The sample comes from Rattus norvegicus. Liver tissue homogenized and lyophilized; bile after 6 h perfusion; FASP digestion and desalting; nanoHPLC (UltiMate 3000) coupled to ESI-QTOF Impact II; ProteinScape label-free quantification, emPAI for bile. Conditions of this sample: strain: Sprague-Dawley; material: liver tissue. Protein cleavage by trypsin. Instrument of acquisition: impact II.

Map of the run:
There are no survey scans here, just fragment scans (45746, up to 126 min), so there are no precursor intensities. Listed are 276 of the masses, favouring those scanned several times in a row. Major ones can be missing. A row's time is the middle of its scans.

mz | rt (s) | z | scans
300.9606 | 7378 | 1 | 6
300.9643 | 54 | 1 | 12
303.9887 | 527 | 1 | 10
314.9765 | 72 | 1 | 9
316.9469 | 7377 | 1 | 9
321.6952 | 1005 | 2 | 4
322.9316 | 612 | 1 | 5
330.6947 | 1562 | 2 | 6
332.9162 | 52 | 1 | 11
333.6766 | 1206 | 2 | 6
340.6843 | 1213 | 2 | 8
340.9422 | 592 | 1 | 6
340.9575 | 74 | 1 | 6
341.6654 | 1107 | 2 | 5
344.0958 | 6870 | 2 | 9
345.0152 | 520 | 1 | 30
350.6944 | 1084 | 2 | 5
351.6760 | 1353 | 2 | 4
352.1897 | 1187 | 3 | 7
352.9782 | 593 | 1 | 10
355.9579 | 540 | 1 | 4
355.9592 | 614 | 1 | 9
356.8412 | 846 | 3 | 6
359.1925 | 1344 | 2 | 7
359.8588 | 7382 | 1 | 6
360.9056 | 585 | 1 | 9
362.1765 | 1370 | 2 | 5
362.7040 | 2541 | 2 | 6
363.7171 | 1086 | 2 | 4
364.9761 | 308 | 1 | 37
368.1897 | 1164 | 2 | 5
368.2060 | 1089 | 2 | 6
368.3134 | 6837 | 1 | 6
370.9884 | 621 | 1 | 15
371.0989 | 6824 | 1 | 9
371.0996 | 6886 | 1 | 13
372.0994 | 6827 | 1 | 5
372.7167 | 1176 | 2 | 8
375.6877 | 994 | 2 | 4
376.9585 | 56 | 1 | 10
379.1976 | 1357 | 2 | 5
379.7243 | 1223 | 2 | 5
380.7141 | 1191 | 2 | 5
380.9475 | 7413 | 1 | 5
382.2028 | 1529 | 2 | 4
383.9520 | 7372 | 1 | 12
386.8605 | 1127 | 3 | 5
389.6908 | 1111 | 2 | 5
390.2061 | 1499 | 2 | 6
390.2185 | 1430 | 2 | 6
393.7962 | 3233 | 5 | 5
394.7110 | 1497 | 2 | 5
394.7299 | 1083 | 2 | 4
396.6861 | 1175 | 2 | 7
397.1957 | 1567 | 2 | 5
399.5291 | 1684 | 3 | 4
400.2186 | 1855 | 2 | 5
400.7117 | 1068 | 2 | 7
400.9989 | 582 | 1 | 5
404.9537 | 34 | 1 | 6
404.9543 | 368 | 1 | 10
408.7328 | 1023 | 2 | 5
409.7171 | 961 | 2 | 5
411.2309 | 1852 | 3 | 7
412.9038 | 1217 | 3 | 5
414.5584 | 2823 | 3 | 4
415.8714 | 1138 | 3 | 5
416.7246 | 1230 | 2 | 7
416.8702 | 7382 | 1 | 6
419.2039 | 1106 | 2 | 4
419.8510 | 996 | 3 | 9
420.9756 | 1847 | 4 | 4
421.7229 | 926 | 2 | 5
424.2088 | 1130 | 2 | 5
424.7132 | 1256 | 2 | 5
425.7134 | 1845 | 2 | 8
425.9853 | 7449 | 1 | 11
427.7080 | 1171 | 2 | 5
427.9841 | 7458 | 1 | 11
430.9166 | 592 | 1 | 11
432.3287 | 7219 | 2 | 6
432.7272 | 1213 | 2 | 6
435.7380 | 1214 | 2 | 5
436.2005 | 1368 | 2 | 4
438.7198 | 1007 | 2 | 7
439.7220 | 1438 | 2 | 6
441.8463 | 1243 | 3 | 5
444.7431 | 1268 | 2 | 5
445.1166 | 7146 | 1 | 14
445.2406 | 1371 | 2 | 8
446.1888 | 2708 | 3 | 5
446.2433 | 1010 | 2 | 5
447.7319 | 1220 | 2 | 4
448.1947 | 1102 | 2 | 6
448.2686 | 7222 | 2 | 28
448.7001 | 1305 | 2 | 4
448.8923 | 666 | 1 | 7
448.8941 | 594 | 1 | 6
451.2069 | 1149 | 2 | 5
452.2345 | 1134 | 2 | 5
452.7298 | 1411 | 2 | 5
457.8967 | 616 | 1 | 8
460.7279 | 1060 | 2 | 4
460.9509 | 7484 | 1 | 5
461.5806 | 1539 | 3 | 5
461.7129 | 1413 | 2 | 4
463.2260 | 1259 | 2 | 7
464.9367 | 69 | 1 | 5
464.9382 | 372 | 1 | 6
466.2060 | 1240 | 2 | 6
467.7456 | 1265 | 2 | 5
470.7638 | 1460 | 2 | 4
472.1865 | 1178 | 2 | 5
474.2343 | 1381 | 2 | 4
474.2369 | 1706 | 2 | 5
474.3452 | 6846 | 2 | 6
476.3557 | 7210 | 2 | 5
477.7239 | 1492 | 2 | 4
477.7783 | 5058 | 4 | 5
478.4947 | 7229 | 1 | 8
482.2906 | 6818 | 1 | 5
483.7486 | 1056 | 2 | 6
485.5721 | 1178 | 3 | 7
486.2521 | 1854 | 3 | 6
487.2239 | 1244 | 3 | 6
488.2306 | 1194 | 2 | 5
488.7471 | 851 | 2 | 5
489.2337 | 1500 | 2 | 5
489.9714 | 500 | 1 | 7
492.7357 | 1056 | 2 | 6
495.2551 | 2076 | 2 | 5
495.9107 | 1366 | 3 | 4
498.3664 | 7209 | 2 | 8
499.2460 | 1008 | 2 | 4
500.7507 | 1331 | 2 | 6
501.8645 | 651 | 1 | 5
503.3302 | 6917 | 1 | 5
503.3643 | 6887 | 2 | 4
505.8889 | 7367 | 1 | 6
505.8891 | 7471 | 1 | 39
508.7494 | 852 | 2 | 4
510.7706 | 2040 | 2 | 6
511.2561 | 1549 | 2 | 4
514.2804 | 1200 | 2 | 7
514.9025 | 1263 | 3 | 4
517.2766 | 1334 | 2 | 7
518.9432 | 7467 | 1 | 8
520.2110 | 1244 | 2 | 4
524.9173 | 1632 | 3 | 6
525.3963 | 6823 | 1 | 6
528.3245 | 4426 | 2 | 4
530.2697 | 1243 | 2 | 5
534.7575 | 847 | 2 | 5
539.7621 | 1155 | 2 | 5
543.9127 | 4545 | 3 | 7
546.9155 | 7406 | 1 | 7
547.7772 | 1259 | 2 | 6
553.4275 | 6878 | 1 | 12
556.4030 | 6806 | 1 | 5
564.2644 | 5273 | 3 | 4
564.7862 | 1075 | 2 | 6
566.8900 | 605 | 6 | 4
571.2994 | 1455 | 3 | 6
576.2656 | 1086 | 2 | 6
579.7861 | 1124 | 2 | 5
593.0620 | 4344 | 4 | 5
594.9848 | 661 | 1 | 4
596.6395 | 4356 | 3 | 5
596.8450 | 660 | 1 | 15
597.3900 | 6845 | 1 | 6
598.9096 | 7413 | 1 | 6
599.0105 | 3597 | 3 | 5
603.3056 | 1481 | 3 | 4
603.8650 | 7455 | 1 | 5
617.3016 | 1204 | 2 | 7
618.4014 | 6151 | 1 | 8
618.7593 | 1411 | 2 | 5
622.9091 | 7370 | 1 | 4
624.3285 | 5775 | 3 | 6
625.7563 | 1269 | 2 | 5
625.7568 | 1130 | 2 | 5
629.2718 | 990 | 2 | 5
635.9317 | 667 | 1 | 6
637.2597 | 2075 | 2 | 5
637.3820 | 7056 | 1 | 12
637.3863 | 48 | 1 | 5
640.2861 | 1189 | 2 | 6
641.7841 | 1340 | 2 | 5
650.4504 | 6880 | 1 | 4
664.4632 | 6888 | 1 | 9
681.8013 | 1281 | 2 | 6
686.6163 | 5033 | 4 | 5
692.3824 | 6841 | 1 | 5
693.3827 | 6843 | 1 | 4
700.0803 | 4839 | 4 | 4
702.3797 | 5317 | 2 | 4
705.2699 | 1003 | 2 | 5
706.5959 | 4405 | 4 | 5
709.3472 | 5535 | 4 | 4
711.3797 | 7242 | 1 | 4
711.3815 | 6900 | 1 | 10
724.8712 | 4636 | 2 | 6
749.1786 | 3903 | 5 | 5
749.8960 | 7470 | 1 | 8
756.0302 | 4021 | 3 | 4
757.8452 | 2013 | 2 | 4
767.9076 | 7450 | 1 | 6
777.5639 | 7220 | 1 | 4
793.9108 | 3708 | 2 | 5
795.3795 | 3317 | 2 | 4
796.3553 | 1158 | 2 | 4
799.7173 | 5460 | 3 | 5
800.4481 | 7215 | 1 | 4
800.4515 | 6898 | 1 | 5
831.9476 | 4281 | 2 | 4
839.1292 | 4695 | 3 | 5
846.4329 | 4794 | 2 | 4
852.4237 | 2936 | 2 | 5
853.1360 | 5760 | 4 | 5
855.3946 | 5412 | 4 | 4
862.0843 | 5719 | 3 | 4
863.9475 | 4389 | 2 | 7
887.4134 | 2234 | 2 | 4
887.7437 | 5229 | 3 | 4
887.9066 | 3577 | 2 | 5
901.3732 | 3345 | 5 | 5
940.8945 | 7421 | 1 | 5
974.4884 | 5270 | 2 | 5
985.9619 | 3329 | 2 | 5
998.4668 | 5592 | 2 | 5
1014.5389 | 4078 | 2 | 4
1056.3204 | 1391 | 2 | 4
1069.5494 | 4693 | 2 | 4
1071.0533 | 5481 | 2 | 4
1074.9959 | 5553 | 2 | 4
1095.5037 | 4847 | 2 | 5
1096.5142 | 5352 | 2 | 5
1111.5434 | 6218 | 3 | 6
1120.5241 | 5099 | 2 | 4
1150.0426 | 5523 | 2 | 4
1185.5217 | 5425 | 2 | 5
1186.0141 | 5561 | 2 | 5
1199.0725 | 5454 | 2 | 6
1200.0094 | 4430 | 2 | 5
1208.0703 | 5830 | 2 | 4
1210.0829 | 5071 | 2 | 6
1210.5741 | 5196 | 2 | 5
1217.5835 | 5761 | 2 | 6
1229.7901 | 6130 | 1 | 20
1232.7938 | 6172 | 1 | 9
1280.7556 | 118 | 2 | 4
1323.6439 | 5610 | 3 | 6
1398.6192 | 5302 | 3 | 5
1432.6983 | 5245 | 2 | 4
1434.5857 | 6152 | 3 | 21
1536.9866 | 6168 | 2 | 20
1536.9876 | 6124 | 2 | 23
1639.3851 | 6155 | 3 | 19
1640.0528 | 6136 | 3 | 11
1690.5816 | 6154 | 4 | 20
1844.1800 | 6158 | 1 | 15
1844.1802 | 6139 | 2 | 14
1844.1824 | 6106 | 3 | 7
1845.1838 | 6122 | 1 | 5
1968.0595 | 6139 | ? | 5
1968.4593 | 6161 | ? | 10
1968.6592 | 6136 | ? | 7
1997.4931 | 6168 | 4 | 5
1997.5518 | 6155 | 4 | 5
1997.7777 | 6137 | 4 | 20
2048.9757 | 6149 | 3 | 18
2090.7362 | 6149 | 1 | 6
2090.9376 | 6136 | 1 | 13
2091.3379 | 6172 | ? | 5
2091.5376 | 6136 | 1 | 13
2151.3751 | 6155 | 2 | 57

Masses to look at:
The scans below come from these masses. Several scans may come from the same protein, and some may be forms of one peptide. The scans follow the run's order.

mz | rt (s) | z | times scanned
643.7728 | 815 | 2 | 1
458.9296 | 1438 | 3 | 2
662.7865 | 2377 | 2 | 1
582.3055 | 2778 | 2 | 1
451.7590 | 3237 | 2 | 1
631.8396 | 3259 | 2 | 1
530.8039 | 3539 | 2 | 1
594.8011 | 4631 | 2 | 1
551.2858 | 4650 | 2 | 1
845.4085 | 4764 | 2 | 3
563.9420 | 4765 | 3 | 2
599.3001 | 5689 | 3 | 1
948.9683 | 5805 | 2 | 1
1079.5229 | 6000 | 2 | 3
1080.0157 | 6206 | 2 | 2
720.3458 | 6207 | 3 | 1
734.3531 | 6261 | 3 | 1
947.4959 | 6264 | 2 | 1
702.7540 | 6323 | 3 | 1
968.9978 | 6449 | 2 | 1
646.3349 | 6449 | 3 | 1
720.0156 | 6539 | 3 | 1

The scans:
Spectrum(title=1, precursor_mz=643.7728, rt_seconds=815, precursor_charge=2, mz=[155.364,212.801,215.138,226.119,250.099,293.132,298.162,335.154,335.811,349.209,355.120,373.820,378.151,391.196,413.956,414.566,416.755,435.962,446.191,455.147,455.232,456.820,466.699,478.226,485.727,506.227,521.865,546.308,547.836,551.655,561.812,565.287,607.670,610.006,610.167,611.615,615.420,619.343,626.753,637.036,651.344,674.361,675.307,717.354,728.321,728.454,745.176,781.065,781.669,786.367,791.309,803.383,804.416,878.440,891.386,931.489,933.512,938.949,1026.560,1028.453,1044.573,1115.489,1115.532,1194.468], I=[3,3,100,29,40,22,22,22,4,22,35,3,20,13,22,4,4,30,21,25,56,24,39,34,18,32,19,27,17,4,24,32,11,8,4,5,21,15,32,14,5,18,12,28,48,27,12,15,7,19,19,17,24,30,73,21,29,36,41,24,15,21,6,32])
Labelled peaks:
y3+ +ESR: 391.196
y4+ +S: 478.226
y6+ +SY: 728.321
y7+ +Y: 891.386
y7++: 446.191
y8+ +H: 1028.453
y9+ +S: 1115.489
b4-H2O+: 378.151
b7-H2O+: 791.309
Top hit: NGSHYSYSESR
ID confidence: 99%
Other contenders: -
From: Parkinson disease protein 7 homolog (Park7, O88767)

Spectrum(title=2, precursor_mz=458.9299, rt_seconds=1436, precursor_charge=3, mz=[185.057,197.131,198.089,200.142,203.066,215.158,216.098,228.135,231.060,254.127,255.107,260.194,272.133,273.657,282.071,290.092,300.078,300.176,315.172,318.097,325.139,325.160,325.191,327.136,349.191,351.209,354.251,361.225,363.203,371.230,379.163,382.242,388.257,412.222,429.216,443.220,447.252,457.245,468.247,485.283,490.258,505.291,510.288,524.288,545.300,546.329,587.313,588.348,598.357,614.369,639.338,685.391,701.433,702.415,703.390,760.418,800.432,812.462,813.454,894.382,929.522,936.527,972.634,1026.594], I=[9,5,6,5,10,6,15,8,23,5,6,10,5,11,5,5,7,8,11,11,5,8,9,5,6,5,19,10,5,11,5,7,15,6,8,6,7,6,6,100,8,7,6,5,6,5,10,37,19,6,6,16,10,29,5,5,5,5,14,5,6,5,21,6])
Labelled peaks:
y2+ +LK: 260.194
y3+ +Q: 388.257
y6+ +SQV: 702.415
y9+ +PVQ: 1026.594
b3+ +YGK: 349.191
b5+ +PV: 545.300
y3-NH3+: 371.230
y5-NH3+: 598.357
y6-NH3+: 685.391
y7-H2O+: 812.462
y7-NH3+: 813.454
y9-NH3++: 505.291
b4-NH3+: 429.216
internal GKPV: 382.242
internal PVQS: 412.222
Top hit: YGKPVQSQVQLK
ID confidence: 90%
Other contenders: -
From: Ornithine transcarbamylase, mitochondrial (Otc, P00481)

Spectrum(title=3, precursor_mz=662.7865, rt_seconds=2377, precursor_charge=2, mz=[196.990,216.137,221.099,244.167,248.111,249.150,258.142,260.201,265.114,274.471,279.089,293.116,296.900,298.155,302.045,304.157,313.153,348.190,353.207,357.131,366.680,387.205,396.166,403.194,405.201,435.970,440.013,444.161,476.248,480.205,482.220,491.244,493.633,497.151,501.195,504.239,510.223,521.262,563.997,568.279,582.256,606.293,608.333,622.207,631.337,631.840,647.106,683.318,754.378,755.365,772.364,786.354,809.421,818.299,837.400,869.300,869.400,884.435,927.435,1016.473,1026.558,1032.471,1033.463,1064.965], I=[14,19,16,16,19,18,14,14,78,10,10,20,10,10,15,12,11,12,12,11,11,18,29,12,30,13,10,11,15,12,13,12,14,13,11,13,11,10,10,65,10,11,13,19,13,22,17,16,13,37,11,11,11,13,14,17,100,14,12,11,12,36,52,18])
Labelled peaks:
y4+: 568.279
y6+ +SV: 754.378
y7+ +D: 869.400
y8+ +Y: 1032.471
b2+ +EY: 293.116
y3-H2O+: 387.205
Top hit: EYYDSVYTER
ID confidence: 99%
Other contenders: -
From: Dipeptidyl peptidase 4 (Dpp4, P14740)

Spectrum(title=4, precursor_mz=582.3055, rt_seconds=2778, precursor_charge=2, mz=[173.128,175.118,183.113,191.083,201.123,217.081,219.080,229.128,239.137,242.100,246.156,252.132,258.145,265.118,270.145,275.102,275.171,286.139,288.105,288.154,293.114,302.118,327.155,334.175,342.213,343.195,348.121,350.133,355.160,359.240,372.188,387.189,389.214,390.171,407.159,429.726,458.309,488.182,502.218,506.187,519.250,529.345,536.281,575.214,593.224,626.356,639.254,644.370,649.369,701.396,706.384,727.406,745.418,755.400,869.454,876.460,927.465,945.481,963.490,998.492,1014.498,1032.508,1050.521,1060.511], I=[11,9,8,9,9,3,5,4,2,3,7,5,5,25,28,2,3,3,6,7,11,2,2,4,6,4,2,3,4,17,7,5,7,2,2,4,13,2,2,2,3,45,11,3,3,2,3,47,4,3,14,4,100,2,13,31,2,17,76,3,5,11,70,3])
Labelled peaks:
y1+ +R: 175.118
y2+ +A: 246.156
y3+ +L: 359.240
y4+ +V: 458.309
y5+ +A: 529.345
y6+ +D: 644.370
y7+ +T: 745.418
y8+ +M: 876.460
y9+ +S: 963.490
y10+ +S: 1050.521
b2+ +LS: 201.123
b3+ +S: 288.154
y2-NH3+: 229.128
y3-NH3+: 342.213
y6-H2O+: 626.356
y7-H2O+: 727.406
y8-H2O++: 429.726
y9-H2O+: 945.481
y10-H2O+: 1032.508
b2-H2O+: 183.113
b3-H2O+: 270.145
a2+: 173.128
internal SM-CO: 191.083
internal TD: 217.081
internal SM: 219.080
internal DAV: 286.139
internal MTD: 348.121
internal TDAV: 387.189
internal SSMT: 407.159
Top hit: LSSMTDAVLAR
ID confidence: 99%
Other contenders: -
From: Ornithine transcarbamylase, mitochondrial (Otc, P00481)

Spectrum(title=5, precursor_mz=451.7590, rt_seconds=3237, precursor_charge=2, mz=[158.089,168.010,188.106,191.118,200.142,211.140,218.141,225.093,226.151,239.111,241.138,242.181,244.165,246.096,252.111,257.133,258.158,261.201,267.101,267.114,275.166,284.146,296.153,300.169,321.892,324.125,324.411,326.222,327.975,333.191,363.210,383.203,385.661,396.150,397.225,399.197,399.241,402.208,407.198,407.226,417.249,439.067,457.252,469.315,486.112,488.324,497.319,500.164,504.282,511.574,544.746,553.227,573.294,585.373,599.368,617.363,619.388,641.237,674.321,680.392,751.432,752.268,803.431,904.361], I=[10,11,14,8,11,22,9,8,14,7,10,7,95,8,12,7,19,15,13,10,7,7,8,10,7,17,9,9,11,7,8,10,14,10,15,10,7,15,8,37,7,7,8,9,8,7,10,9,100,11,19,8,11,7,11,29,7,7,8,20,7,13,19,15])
Labelled peaks:
y2+ +PK: 244.165
y3+ +Y: 407.226
y4+ +P: 504.282
y5+ +I: 617.363
y6+ +W: 803.431
b3+ +VWI: 399.241
a2+: 258.158
internal WIP: 397.225
Top hit: VWIPYPK
ID confidence: 98%
Other contenders: -
From: Dipeptidyl peptidase 4 (Dpp4, P14740)

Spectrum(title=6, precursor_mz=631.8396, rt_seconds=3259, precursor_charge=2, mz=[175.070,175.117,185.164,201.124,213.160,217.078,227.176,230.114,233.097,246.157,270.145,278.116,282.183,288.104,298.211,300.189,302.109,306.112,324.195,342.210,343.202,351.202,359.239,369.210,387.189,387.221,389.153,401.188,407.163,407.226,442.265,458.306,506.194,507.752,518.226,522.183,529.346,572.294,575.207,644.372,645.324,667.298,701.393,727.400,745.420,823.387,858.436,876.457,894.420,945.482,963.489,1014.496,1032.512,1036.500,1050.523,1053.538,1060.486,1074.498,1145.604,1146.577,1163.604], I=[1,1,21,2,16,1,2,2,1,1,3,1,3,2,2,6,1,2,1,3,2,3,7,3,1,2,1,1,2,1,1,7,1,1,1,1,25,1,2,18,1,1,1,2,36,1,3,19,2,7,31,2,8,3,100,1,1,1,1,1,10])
Compared with scan 4, this peptide measures about 99.07 Da heavier. Shared peaks include that scan's y3+, y4+, y5+, y6+, y7+, y8+, y9+ and y10+. Moved by the same mass: scan 4's b2+ to 300.189 (b3+ here), b3+ to 387.221 (b4+ here).
Labelled peaks:
y1+ +R: 175.117
y2+ +A: 246.157
y3+ +L: 359.239
y4+ +V: 458.306
y5+ +A: 529.346
y6+ +D: 644.372
y7+ +T: 745.420
y8+ +M: 876.457
y9+ +S: 963.489
y10+ +S: 1050.523
y11+ +L: 1163.604
b2+ +VL: 213.160
b3+ +S: 300.189
b4+ +S: 387.221
y3-NH3+: 342.210
y7-H2O+: 727.400
y8-H2O+: 858.436
y9-H2O+: 945.482
y10-H2O+: 1032.512
y11-H2O+: 1145.604
y11-NH3+: 1146.577
b3-H2O+: 282.183
b4-H2O+: 369.210
a2+: 185.164
internal SS: 175.070
internal LS: 201.124
internal MT: 233.097
internal SSM: 306.112
internal TDAV: 387.189
Top hit: VLSSMTDAVLAR
ID confidence: 99%
Other contenders: -
From: Ornithine transcarbamylase, mitochondrial (Otc, P00481)

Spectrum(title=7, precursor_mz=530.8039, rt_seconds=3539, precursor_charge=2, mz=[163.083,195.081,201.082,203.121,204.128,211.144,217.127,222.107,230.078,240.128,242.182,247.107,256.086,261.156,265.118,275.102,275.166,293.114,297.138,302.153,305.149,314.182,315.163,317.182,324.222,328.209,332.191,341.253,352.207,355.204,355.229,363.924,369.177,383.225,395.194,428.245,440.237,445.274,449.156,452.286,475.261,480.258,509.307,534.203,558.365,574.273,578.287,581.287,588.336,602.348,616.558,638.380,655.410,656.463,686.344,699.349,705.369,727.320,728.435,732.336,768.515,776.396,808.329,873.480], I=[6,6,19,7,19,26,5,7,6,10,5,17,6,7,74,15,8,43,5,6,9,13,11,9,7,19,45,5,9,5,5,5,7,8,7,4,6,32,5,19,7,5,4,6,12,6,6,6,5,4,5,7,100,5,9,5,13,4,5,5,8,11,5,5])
Labelled peaks:
y3+ +QGK: 332.191
y4+ +L: 445.274
y6+ +PL: 655.410
y6++: 328.209
b2+ +EY: 293.114
y3-H2O+: 314.182
y3-NH3+: 315.163
y4-NH3+: 428.245
y6-NH3+: 638.380
b2-H2O+: 275.102
a2+: 265.118
internal LP: 211.144
internal PLLQ: 452.286
internal PLLQG: 509.307
Top hit: EYLPLLQGK
ID confidence: 99%
Other contenders: -
From: Ornithine transcarbamylase, mitochondrial (Otc, P00481)

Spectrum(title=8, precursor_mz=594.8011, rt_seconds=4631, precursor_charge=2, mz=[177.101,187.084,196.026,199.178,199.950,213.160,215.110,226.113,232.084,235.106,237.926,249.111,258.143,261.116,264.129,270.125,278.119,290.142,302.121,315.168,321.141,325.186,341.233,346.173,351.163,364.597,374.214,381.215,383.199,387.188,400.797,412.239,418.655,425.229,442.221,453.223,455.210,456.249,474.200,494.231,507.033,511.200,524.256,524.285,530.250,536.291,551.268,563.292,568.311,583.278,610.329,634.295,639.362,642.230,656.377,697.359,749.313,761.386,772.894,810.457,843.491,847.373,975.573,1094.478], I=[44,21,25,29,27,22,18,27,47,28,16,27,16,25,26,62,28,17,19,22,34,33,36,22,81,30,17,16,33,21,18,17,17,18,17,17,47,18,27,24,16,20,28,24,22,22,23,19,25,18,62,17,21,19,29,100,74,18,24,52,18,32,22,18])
Labelled peaks:
y4+: 383.199
y6+ +NL: 610.329
y7+ +S: 697.359
y8+ +L: 810.457
Top hit: SSGFLSNLLGGH
ID confidence: 90%
Other contenders: -
From: Reticulophagy regulator 1 (Retreg1, Q5FVM3)

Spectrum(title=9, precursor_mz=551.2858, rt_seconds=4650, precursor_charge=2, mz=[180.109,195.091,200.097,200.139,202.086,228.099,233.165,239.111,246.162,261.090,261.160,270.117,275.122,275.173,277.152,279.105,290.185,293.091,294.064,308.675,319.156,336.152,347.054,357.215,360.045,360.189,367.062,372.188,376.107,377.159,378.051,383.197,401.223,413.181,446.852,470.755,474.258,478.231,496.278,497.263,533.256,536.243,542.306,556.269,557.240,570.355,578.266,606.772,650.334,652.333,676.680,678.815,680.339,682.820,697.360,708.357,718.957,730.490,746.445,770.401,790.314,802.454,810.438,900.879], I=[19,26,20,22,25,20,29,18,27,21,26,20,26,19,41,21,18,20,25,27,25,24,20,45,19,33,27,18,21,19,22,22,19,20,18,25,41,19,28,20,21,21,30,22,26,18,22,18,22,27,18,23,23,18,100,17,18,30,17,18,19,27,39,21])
Compared with scan 8, this peptide measures about 87.03 Da lighter. Recurring here: that scan's y4+, y7+ and y8+.
Labelled peaks:
y3+ +GGH: 270.117
y4+ +L: 383.197
y7+ +SNL: 697.360
y8+ +L: 810.438
y7-NH3+: 680.339
y9-NH3++: 470.755
Top hit: SGFLSNLLGGH
ID confidence: 70%
Other contenders: -
From: Reticulophagy regulator 1 (Retreg1, Q5FVM3), if the peptide is right

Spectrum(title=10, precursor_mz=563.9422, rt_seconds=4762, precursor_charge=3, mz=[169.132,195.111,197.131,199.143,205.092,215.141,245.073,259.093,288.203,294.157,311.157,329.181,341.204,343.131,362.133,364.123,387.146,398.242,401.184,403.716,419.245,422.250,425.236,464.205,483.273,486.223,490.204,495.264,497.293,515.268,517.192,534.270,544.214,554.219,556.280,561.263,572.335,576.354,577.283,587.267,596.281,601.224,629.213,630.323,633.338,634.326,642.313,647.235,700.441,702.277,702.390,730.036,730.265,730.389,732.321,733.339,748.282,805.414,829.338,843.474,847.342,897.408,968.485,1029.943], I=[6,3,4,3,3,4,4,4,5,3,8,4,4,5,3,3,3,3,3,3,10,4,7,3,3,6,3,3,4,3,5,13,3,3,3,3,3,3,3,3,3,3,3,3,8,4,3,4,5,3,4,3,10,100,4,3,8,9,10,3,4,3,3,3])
Labelled peaks:
y3+ +IMR: 419.245
y4+ +D: 534.270
y5+ +V: 633.338
y6+ +P: 730.389
y7+ +I: 843.474
b4+: 387.146
b6+ +ME: 647.235
b7+ +T: 748.282
b8+ +V: 847.342
b6-H2O+: 629.213
b7-H2O+: 730.265
b8-H2O+: 829.338
internal EE: 259.093
internal IPVD: 425.236
internal PVDIM: 556.280
Top hit: GAEEMETVIPVDIMR
ID confidence: 99%
Other contenders: -
From: Parkinson disease protein 7 homolog (Park7, O88767)

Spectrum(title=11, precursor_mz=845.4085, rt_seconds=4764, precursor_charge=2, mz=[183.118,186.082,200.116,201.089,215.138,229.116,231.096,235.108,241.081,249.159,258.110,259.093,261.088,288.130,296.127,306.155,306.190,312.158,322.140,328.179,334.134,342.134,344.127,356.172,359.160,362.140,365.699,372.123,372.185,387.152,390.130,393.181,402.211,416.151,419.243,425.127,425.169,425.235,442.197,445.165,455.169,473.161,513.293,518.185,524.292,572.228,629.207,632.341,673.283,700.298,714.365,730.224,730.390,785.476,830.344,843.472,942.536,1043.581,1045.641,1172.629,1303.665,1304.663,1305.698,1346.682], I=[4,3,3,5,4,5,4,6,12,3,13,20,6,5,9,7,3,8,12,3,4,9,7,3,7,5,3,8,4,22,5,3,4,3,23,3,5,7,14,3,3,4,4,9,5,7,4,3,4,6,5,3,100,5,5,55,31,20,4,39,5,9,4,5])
The same neutral mass as scan 10, at another charge and at about the same time. Recurring here: that scan's b4+, y3+, y6+ and y7+.
Labelled peaks:
y2+ +MR: 306.155
y3+ +I: 419.243
y6+ +PVD: 730.390
y7+ +I: 843.472
y8+ +V: 942.536
y9+ +T: 1043.581
y10+ +E: 1172.629
y11+ +M: 1303.665
b3+ +GAE: 258.110
b4+ +E: 387.152
b5+ +M: 518.185
y3-NH3+: 402.211
y9-H2O++: 513.293
internal DI: 229.116
internal ET: 231.096
internal EE-H2O: 241.081
internal EE: 259.093
internal EM: 261.088
internal EEM-H2O: 372.123
internal EEM: 390.130
internal IPVD: 425.235
Top hit: GAEEMETVIPVDIMR
ID confidence: 99%
Other contenders: -
From: Parkinson disease protein 7 homolog (Park7, O88767)

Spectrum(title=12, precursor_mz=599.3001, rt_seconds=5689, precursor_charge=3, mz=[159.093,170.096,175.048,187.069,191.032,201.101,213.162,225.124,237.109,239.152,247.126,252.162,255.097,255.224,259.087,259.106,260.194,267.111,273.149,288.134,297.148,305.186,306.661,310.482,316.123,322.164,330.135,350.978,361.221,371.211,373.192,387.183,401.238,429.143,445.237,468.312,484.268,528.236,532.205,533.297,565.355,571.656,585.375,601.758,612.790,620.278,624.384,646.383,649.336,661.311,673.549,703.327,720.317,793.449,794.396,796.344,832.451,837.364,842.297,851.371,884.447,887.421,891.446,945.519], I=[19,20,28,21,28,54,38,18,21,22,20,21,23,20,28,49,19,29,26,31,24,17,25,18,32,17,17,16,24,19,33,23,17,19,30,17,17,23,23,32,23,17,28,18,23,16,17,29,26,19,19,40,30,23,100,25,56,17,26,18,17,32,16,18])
Labelled peaks:
y2+ +LK: 260.194
y5+ +SAD: 533.297
y6+ +L: 646.383
y7+ +W: 832.451
b2+ +GE: 187.069
b6+: 720.317
b7+ +M: 851.371
W immonium: 159.093
Top hit: GEEIQYMLWLSADLK
ID confidence: 70%
Other contenders: -
From: Ornithine transcarbamylase, mitochondrial (Otc, P00481), if the peptide is right

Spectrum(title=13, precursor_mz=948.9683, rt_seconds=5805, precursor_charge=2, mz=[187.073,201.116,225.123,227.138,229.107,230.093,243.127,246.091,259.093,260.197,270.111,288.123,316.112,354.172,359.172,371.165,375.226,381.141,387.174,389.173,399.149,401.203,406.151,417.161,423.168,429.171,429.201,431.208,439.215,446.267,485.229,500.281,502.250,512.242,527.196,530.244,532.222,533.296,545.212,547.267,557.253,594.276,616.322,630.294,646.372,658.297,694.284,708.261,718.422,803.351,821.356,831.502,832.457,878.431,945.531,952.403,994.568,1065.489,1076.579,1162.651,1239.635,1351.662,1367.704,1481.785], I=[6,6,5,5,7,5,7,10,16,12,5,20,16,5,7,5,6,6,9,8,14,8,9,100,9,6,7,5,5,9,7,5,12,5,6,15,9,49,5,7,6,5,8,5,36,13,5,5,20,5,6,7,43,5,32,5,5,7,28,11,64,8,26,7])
Labelled peaks:
y2+ +LK: 260.197
y3+ +D: 375.226
y4+ +A: 446.267
y5+ +S: 533.296
y6+ +L: 646.372
y7+ +W: 832.457
y8+ +L: 945.531
y9+ +M: 1076.579
y10+ +Y: 1239.635
y11+ +Q: 1367.704
b3+ +TGE: 288.123
b4+ +E: 417.161
b5+ +I: 530.244
b6+ +Q: 658.297
b7+ +Y: 821.356
b8+ +M: 952.403
b9+ +L: 1065.489
b3-H2O+: 270.111
b4-H2O+: 399.149
b5-H2O+: 512.242
b7-H2O+: 803.351
a5+: 502.250
internal GE: 187.073
internal EE: 259.093
internal GEE: 316.112
internal QYM: 423.168
internal MLW: 431.208
internal YMLW: 594.276
Top hit: TGEEIQYMLWLSADLK
ID confidence: 99%
Other contenders: -
From: Ornithine transcarbamylase, mitochondrial (Otc, P00481)

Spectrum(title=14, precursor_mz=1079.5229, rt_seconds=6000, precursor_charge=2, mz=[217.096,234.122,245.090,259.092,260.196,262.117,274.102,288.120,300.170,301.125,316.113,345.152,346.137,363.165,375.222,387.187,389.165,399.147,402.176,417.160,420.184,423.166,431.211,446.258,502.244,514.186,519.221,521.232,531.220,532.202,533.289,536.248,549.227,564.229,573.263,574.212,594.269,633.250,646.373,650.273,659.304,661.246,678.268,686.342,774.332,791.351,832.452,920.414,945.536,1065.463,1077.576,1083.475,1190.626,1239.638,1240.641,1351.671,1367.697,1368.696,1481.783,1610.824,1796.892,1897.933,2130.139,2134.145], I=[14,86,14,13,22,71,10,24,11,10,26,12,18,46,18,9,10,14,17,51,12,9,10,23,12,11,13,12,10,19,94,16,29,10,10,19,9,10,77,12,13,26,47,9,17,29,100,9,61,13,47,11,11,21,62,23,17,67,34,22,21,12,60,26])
Relative to scan 13, this peptide measures about 261.11 Da heavier. Shared peaks include that scan's y3+, y4+, y5+, y6+, y7+, y8+, y10+ and y11+. Moved by the same mass: that scan's b3+ to 549.227 (b5+ here), b4+ to 678.268 (b6+ here), b5+ to 791.351 (b7+ here).
Labelled peaks:
y2+ +LK: 260.196
y3+ +D: 375.222
y4+ +A: 446.258
y5+ +S: 533.289
y6+ +L: 646.373
y7+ +W: 832.452
y8+ +L: 945.536
y10+ +YM: 1239.638
y11+ +Q: 1367.697
b2+ +NF: 262.117
b3+ +T: 363.165
b4+ +G: 420.184
b5+ +E: 549.227
b6+ +E: 678.268
b7+ +I: 791.351
b2-NH3+: 245.090
b3-H2O+: 345.152
b3-NH3+: 346.137
b4-H2O+: 402.176
b5-H2O+: 531.220
b5-NH3+: 532.202
b6-NH3+: 661.246
b7-NH3+: 774.332
a2+: 234.122
a5+: 521.232
a6+: 650.273
internal EE: 259.092
internal SAD: 274.102
internal TGE: 288.120
internal LW: 300.170
internal GEE: 316.113
internal LSAD: 387.187
internal TGEE: 417.160
internal QYM: 423.166
internal MLW: 431.211
internal IQYM: 536.248
internal YMLW: 594.269
Top hit: NFTGEEIQYMLWLSADLK
ID confidence: 99%
Other contenders: -
From: Ornithine transcarbamylase, mitochondrial (Otc, P00481)

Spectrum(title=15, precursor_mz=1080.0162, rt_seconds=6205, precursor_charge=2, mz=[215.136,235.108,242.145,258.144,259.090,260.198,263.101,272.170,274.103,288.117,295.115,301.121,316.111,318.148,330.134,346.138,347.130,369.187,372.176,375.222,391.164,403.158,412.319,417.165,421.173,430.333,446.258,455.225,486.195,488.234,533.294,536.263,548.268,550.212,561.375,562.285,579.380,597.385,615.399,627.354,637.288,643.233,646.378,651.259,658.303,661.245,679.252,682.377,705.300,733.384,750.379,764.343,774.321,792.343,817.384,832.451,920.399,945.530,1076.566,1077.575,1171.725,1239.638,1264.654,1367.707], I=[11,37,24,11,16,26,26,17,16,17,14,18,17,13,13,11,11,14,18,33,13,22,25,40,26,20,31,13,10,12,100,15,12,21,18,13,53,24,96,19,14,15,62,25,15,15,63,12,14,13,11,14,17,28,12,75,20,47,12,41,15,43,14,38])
Relative to scan 14, this peptide measures about 0.99 Da heavier. Shared peaks include that scan's y3+, y4+, y5+, y6+, y7+, y8+, y10+ and y11+. Moved by the same mass: scan 14's b2+ to 263.101, b4+ to 421.173, b5+ to 550.212, b6+ to 679.252, b7+ to 792.343.
Labelled peaks:
y2+ +LK: 260.198
y3+ +D: 375.222
y4+ +A: 446.258
y5+ +S: 533.294
y6+ +L: 646.378
y7+ +W: 832.451
y8+ +L: 945.530
y9+ +M: 1076.566
y10+ +Y: 1239.638
y11+ +Q: 1367.707
b2+ +N(+0.98)F: 263.101
b4+ +TG: 421.173
b5+ +E: 550.212
b6+ +E: 679.252
b7+ +I: 792.343
b8+ +Q: 920.399
b3-H2O+: 346.138
b3-NH3+: 347.130
b4-H2O+: 403.158
b6-H2O+: 661.245
b7-H2O+: 774.321
a2+: 235.108
a6+: 651.259
a7+: 764.343
internal EE: 259.090
internal SAD: 274.103
internal TGE: 288.117
internal GEE: 316.111
internal EEI: 372.176
Top hit: N(+0.98)FTGEEIQYMLWLSADLK
ID confidence: 99%
Other contenders: -
From: Ornithine transcarbamylase, mitochondrial (Otc, P00481)

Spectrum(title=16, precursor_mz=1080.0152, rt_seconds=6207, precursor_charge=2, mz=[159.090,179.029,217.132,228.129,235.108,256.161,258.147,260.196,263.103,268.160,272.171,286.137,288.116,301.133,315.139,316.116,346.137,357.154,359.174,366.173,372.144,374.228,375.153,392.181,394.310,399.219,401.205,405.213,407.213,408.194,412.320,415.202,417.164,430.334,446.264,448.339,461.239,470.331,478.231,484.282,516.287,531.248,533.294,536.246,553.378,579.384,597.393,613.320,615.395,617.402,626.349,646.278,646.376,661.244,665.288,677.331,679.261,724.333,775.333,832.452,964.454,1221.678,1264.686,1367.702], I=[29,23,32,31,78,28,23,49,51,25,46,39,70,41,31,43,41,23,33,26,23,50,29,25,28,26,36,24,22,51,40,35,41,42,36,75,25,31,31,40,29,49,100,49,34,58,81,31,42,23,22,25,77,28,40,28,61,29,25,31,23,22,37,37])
Same precursor as scan 15 and at about the same time. Recurring here: that scan's b2+, b6+, y2+, y4+, y5+, y6+, y7+ and y11+.
Labelled peaks:
y2+ +LK: 260.196
y4+ +AD: 446.264
y5+ +S: 533.294
y6+ +L: 646.376
y7+ +W: 832.452
y11+: 1367.702
b2+ +N(+0.98)F: 263.103
b6+: 679.261
b3-H2O+: 346.137
b6-H2O+: 661.244
a2+: 235.108
internal GEE: 316.116
internal IQY: 405.213
internal YML: 408.194
internal TGEE: 417.164
W immonium: 159.090
Top hit: N(+0.98)FTGEEIQYMLWLSADLK
ID confidence: 90%
Other contenders: -
From: Ornithine transcarbamylase, mitochondrial (Otc, P00481)

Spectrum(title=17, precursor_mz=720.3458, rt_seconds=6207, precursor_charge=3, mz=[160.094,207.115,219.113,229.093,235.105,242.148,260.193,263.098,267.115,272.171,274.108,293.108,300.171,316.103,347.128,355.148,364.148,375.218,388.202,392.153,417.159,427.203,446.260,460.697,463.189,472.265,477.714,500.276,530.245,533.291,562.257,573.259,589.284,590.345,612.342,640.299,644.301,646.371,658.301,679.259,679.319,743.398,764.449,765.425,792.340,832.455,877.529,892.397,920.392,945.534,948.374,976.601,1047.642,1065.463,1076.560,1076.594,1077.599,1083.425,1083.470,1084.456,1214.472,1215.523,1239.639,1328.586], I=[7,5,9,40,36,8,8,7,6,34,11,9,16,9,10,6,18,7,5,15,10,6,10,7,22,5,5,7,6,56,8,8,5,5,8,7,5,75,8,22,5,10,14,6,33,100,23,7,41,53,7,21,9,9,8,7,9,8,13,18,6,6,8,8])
The same neutral mass as scan 16, at another charge and at about the same time. Shared peaks include that scan's b2+, b6+, y2+, y4+, y5+, y6+ and y7+.
Labelled peaks:
y2+ +LK: 260.193
y3+ +D: 375.218
y4+ +A: 446.260
y5+ +S: 533.291
y6+ +L: 646.371
y7+ +W: 832.455
y8+ +L: 945.534
y9+ +M: 1076.594
y10+ +Y: 1239.639
b2+ +N(+0.98)F: 263.098
b3+ +T: 364.148
b6+ +GEE: 679.259
b7+ +I: 792.340
b8+ +Q: 920.392
b9+ +Y: 1083.470
b3-NH3+: 347.128
b9-H2O+: 1065.463
a2+: 235.105
a8+: 892.397
internal IQ: 242.148
internal LW: 300.171
internal TGEE: 417.159
y9+ isotope: 1077.599
Top hit: N(+0.98)FTGEEIQYMLWLSADLK
ID confidence: 98%
Other contenders: -
From: Ornithine transcarbamylase, mitochondrial (Otc, P00481)

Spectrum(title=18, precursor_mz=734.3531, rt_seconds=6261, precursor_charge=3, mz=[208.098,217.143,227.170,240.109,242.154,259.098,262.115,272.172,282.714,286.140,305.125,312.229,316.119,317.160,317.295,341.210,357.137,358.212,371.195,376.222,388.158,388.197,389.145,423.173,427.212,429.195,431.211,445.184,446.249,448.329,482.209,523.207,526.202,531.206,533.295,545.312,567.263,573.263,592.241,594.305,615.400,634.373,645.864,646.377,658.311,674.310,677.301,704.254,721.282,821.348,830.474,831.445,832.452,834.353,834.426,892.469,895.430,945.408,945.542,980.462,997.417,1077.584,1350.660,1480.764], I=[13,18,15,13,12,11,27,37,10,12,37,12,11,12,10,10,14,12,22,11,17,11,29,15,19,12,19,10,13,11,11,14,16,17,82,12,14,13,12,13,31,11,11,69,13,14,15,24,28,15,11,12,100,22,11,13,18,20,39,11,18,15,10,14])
Labelled peaks:
y5+: 533.295
y6+ +L: 646.377
y7+ +W: 832.452
y8+ +L: 945.542
y12+: 1480.764
b2+ +(+43.01)-NF: 305.125
b5+ +TGE: 592.241
b6+ +E: 721.282
b7+ +I: 834.353
y11-NH3+: 1350.660
b3-H2O+: 388.158
b3-NH3+: 389.145
b4-H2O+: 445.184
b6-NH3+: 704.254
b8-NH3+: 945.408
internal EIQ: 371.195
internal QYM: 423.173
internal GEEI: 429.195
internal MLW: 431.211
Top hit: (+43.01)-NFTGEEIQYMLWLSADLK
ID confidence: 40%
Other contenders: -
From: Ornithine transcarbamylase, mitochondrial (Otc, P00481), if the peptide is right

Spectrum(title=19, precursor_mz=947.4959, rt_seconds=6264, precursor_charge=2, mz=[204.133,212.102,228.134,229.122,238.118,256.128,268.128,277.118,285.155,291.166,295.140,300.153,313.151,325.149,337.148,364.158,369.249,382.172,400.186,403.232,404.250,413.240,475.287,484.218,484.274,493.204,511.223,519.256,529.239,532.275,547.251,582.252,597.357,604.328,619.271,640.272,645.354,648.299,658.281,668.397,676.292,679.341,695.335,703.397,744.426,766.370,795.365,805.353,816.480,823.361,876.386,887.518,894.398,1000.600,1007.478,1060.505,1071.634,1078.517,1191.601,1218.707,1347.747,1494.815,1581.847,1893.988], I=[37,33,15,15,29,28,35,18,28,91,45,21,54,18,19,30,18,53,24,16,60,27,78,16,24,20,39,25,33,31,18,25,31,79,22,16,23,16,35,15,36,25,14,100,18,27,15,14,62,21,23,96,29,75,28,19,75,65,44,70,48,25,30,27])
Labelled peaks:
y2+ +GK: 204.133
y3+ +S: 291.166
y4+ +L: 404.250
y5+ +A: 475.287
y6+ +E: 604.328
y7+ +V: 703.397
y8+ +I: 816.480
y9+ +A: 887.518
y10+ +L: 1000.600
y11+ +A: 1071.634
y12+ +F: 1218.707
y13+ +E: 1347.747
y14+ +F: 1494.815
y15+ +S: 1581.847
b3+ +GPG: 212.102
b4+ +T: 313.151
b5+ +S: 400.186
b6+ +F: 547.251
b7+ +E: 676.292
b8+ +F: 823.361
b9+ +A: 894.398
b10+ +L: 1007.478
b11+ +A: 1078.517
b12+ +I: 1191.601
b4-H2O+: 295.140
b5-H2O+: 382.172
b6-H2O+: 529.239
b7-H2O+: 658.281
b8-H2O+: 805.353
b9-H2O+: 876.386
b11-H2O+: 1060.505
a4+: 285.155
a6+: 519.256
a7+: 648.299
a8+: 795.365
parent+: 1893.988
internal PGT-H2O: 238.118
internal PGT: 256.128
internal FE: 277.118
internal VEA: 300.153
internal ALAI: 369.249
internal FALA: 403.232
internal AIVE: 413.240
internal PGTSFE: 619.271
Top hit: GPGTSFEFALAIVEALSGK
ID confidence: 98%
Other contenders: -
From: Parkinson disease protein 7 homolog (Park7, O88767)

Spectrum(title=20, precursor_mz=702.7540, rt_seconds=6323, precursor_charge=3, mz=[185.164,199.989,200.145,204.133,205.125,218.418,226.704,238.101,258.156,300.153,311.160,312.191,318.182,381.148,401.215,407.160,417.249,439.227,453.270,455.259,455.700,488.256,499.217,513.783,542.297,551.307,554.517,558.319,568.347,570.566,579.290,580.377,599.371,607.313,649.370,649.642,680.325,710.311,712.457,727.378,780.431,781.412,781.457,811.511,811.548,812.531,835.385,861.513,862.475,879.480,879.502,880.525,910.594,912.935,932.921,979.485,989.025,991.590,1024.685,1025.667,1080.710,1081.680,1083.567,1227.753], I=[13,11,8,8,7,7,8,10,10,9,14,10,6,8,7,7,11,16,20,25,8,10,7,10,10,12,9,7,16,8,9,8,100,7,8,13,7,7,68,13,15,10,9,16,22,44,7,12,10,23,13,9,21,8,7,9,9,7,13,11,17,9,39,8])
Labelled peaks:
y5+: 599.371
y6+ +L: 712.457
y8+ +VV: 910.594
y10+ +GL: 1080.710
y11+ +F: 1227.753
b4+: 455.259
b5+ +L: 568.347
b7+ +PD: 780.431
b8+ +V: 879.502
b10+ +FG: 1083.567
b8-NH3+: 862.475
internal FGL: 318.182
internal VFGL: 417.249
internal LPLE: 453.270
Top hit: QVLNLPDVFGLVVLPLELK
ID confidence: 99%
Other contenders: -
From: F-box only protein 7 (Fbxo7, Q68FS3)

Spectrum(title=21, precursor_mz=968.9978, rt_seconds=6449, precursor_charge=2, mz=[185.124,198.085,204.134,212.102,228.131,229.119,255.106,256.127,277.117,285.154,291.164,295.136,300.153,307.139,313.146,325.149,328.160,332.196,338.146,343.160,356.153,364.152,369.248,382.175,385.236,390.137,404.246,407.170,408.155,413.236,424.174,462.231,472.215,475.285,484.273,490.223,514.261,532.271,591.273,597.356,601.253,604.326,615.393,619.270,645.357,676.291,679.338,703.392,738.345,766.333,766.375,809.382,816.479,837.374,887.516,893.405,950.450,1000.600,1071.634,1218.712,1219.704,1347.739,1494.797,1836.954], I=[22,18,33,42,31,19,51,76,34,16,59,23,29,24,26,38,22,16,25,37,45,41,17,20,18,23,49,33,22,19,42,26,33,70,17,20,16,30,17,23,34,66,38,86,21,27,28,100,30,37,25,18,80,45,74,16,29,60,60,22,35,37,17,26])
Against scan 19, this peptide measures about 43.00 Da heavier. Recurring here: that scan's y7+, y8+, y9+, y10+, y11+, y12+, y13+ and y14+. Moved by the same mass: that scan's b3+ to 255.106, b4+ to 356.153.
Labelled peaks:
y2+ +GK: 204.134
y3+ +S: 291.164
y4+ +L: 404.246
y5+ +A: 475.285
y6+ +E: 604.326
y7+ +V: 703.392
y8+ +I: 816.479
y9+ +A: 887.516
y10+ +L: 1000.600
y11+ +A: 1071.634
y12+ +F: 1218.712
y13+ +E: 1347.739
y14+ +F: 1494.797
y18+: 1836.954
b2+ +(+43.01)-GP: 198.085
b3+ +G: 255.106
b4+ +T: 356.153
b4-H2O+: 338.146
a4+: 328.160
internal PGT: 256.127
internal VEA: 300.153
internal FAL: 332.196
internal PGTS: 343.160
internal ALAI: 369.248
internal AIVE: 413.236
internal PGTSF: 490.223
internal PGTSFE: 619.270
Top hit: (+43.01)-GPGTSFEFALAIVEALSGK
ID confidence: 85%
Other contenders: -
From: Parkinson disease protein 7 homolog (Park7, O88767)

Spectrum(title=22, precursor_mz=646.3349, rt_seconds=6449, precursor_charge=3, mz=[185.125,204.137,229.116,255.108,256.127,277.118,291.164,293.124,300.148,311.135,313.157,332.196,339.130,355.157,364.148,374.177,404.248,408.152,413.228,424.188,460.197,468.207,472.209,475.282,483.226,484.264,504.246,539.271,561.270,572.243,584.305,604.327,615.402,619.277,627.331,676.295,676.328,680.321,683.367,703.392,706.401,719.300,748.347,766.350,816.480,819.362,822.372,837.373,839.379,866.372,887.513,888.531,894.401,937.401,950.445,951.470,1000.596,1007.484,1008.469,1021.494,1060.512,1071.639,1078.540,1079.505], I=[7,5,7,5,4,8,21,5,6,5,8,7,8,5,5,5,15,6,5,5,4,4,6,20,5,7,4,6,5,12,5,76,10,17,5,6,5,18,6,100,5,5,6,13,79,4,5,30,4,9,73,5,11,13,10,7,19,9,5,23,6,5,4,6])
Same neutral mass as scan 21, in a different charge state and at about the same time. Shared peaks include scan 21's y4+, y5+, y6+, y7+, y8+, y9+, y10+ and y11+.
Labelled peaks:
y2+ +GK: 204.137
y3+ +S: 291.164
y4+ +L: 404.248
y5+ +A: 475.282
y6+ +E: 604.327
y7+ +V: 703.392
y8+ +I: 816.480
y9+ +A: 887.513
y10+ +L: 1000.596
y11+ +A: 1071.639
b3+ +(+43.01)-GPG: 255.108
b7+: 719.300
b8+ +F: 866.372
b9+ +A: 937.401
b6-H2O+: 572.243
internal VE: 229.116
internal PGT: 256.127
internal FE: 277.118
internal FAL: 332.196
internal SFE: 364.148
Top hit: (+43.01)-GPGTSFEFALAIVEALSGK
ID confidence: 75%
Other contenders: -
From: Parkinson disease protein 7 homolog (Park7, O88767), if the peptide is right

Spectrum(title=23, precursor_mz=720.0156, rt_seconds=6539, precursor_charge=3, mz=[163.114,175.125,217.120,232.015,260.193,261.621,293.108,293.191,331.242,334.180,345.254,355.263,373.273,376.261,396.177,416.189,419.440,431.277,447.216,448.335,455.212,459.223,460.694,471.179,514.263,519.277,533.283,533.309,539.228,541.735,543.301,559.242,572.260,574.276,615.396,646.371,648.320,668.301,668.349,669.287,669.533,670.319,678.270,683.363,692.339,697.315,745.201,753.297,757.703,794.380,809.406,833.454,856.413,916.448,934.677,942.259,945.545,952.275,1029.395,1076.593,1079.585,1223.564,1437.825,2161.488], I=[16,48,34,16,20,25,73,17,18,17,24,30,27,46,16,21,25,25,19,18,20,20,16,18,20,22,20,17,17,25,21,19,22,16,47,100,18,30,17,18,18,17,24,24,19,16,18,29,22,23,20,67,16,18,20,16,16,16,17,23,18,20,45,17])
The same neutral mass as scan 14, at another charge, but 9 min later. The peaks in common include that scan's b6+, y2+, y5+, y6+ and y8+.
Labelled peaks:
y2+ +LK: 260.193
y5+ +SAD: 533.283
y6+ +L: 646.371
y8+ +LW: 945.545
y9+ +M: 1076.593
b6+: 678.270
Top hit: NFTGEEIQYMLWLSADLK
ID confidence: 90%
Other contenders: -
From: Ornithine transcarbamylase, mitochondrial (Otc, P00481)

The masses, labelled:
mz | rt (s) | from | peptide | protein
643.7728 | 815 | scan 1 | NGSHYSYSESR | Park7
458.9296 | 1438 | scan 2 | YGKPVQSQVQLK | Otc
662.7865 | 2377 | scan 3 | EYYDSVYTER | Dpp4
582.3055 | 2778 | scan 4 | LSSMTDAVLAR | Otc
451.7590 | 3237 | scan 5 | VWIPYPK | Dpp4
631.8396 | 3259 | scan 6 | VLSSMTDAVLAR | Otc
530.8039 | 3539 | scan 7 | EYLPLLQGK | Otc
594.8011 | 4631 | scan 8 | SSGFLSNLLGGH | Retreg1
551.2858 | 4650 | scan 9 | SGFLSNLLGGH (uncertain) | Retreg1, if the peptide is right
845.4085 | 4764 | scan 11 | GAEEMETVIPVDIMR | Park7
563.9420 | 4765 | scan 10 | GAEEMETVIPVDIMR | Park7
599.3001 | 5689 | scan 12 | GEEIQYMLWLSADLK (uncertain) | Otc, if the peptide is right
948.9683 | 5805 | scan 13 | TGEEIQYMLWLSADLK | Otc
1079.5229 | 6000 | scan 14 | NFTGEEIQYMLWLSADLK | Otc
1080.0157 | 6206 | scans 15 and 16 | N(+0.98)FTGEEIQYMLWLSADLK | Otc
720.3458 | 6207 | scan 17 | N(+0.98)FTGEEIQYMLWLSADLK | Otc
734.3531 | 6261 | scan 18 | (+43.01)-NFTGEEIQYMLWLSADLK (only a guess) | Otc, if the peptide is right
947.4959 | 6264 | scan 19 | GPGTSFEFALAIVEALSGK | Park7
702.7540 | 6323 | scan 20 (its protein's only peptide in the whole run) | QVLNLPDVFGLVVLPLELK | Fbxo7 (rests on one peptide)
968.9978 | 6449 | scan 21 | (+43.01)-GPGTSFEFALAIVEALSGK | Park7
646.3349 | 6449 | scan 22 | (+43.01)-GPGTSFEFALAIVEALSGK (uncertain) | Park7, if the peptide is right
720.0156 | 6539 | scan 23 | NFTGEEIQYMLWLSADLK | Otc

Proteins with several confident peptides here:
- Scans 1, 10, 11, 19 and 21: 3 peptides of Parkinson disease protein 7 homolog (Park7, O88767). These scans cover residues 13-27, 135-145 and 157-175 of its 189 residues. Scan 22 may belong here too.
- Scans 2, 4, 6, 7, 13, 14, 15, 16, 17 and 23: 6 peptides of Ornithine transcarbamylase, mitochondrial (Otc, P00481). These scans cover residues 27-38, 47-64, 72-80 and 130-141 of its 354 residues. Scans 12 and 18 may belong here too.
- Scans 3 and 5: 2 peptides of Dipeptidyl peptidase 4 (Dpp4, P14740). These scans cover residues 250-256 and 661-670 of its 767 residues.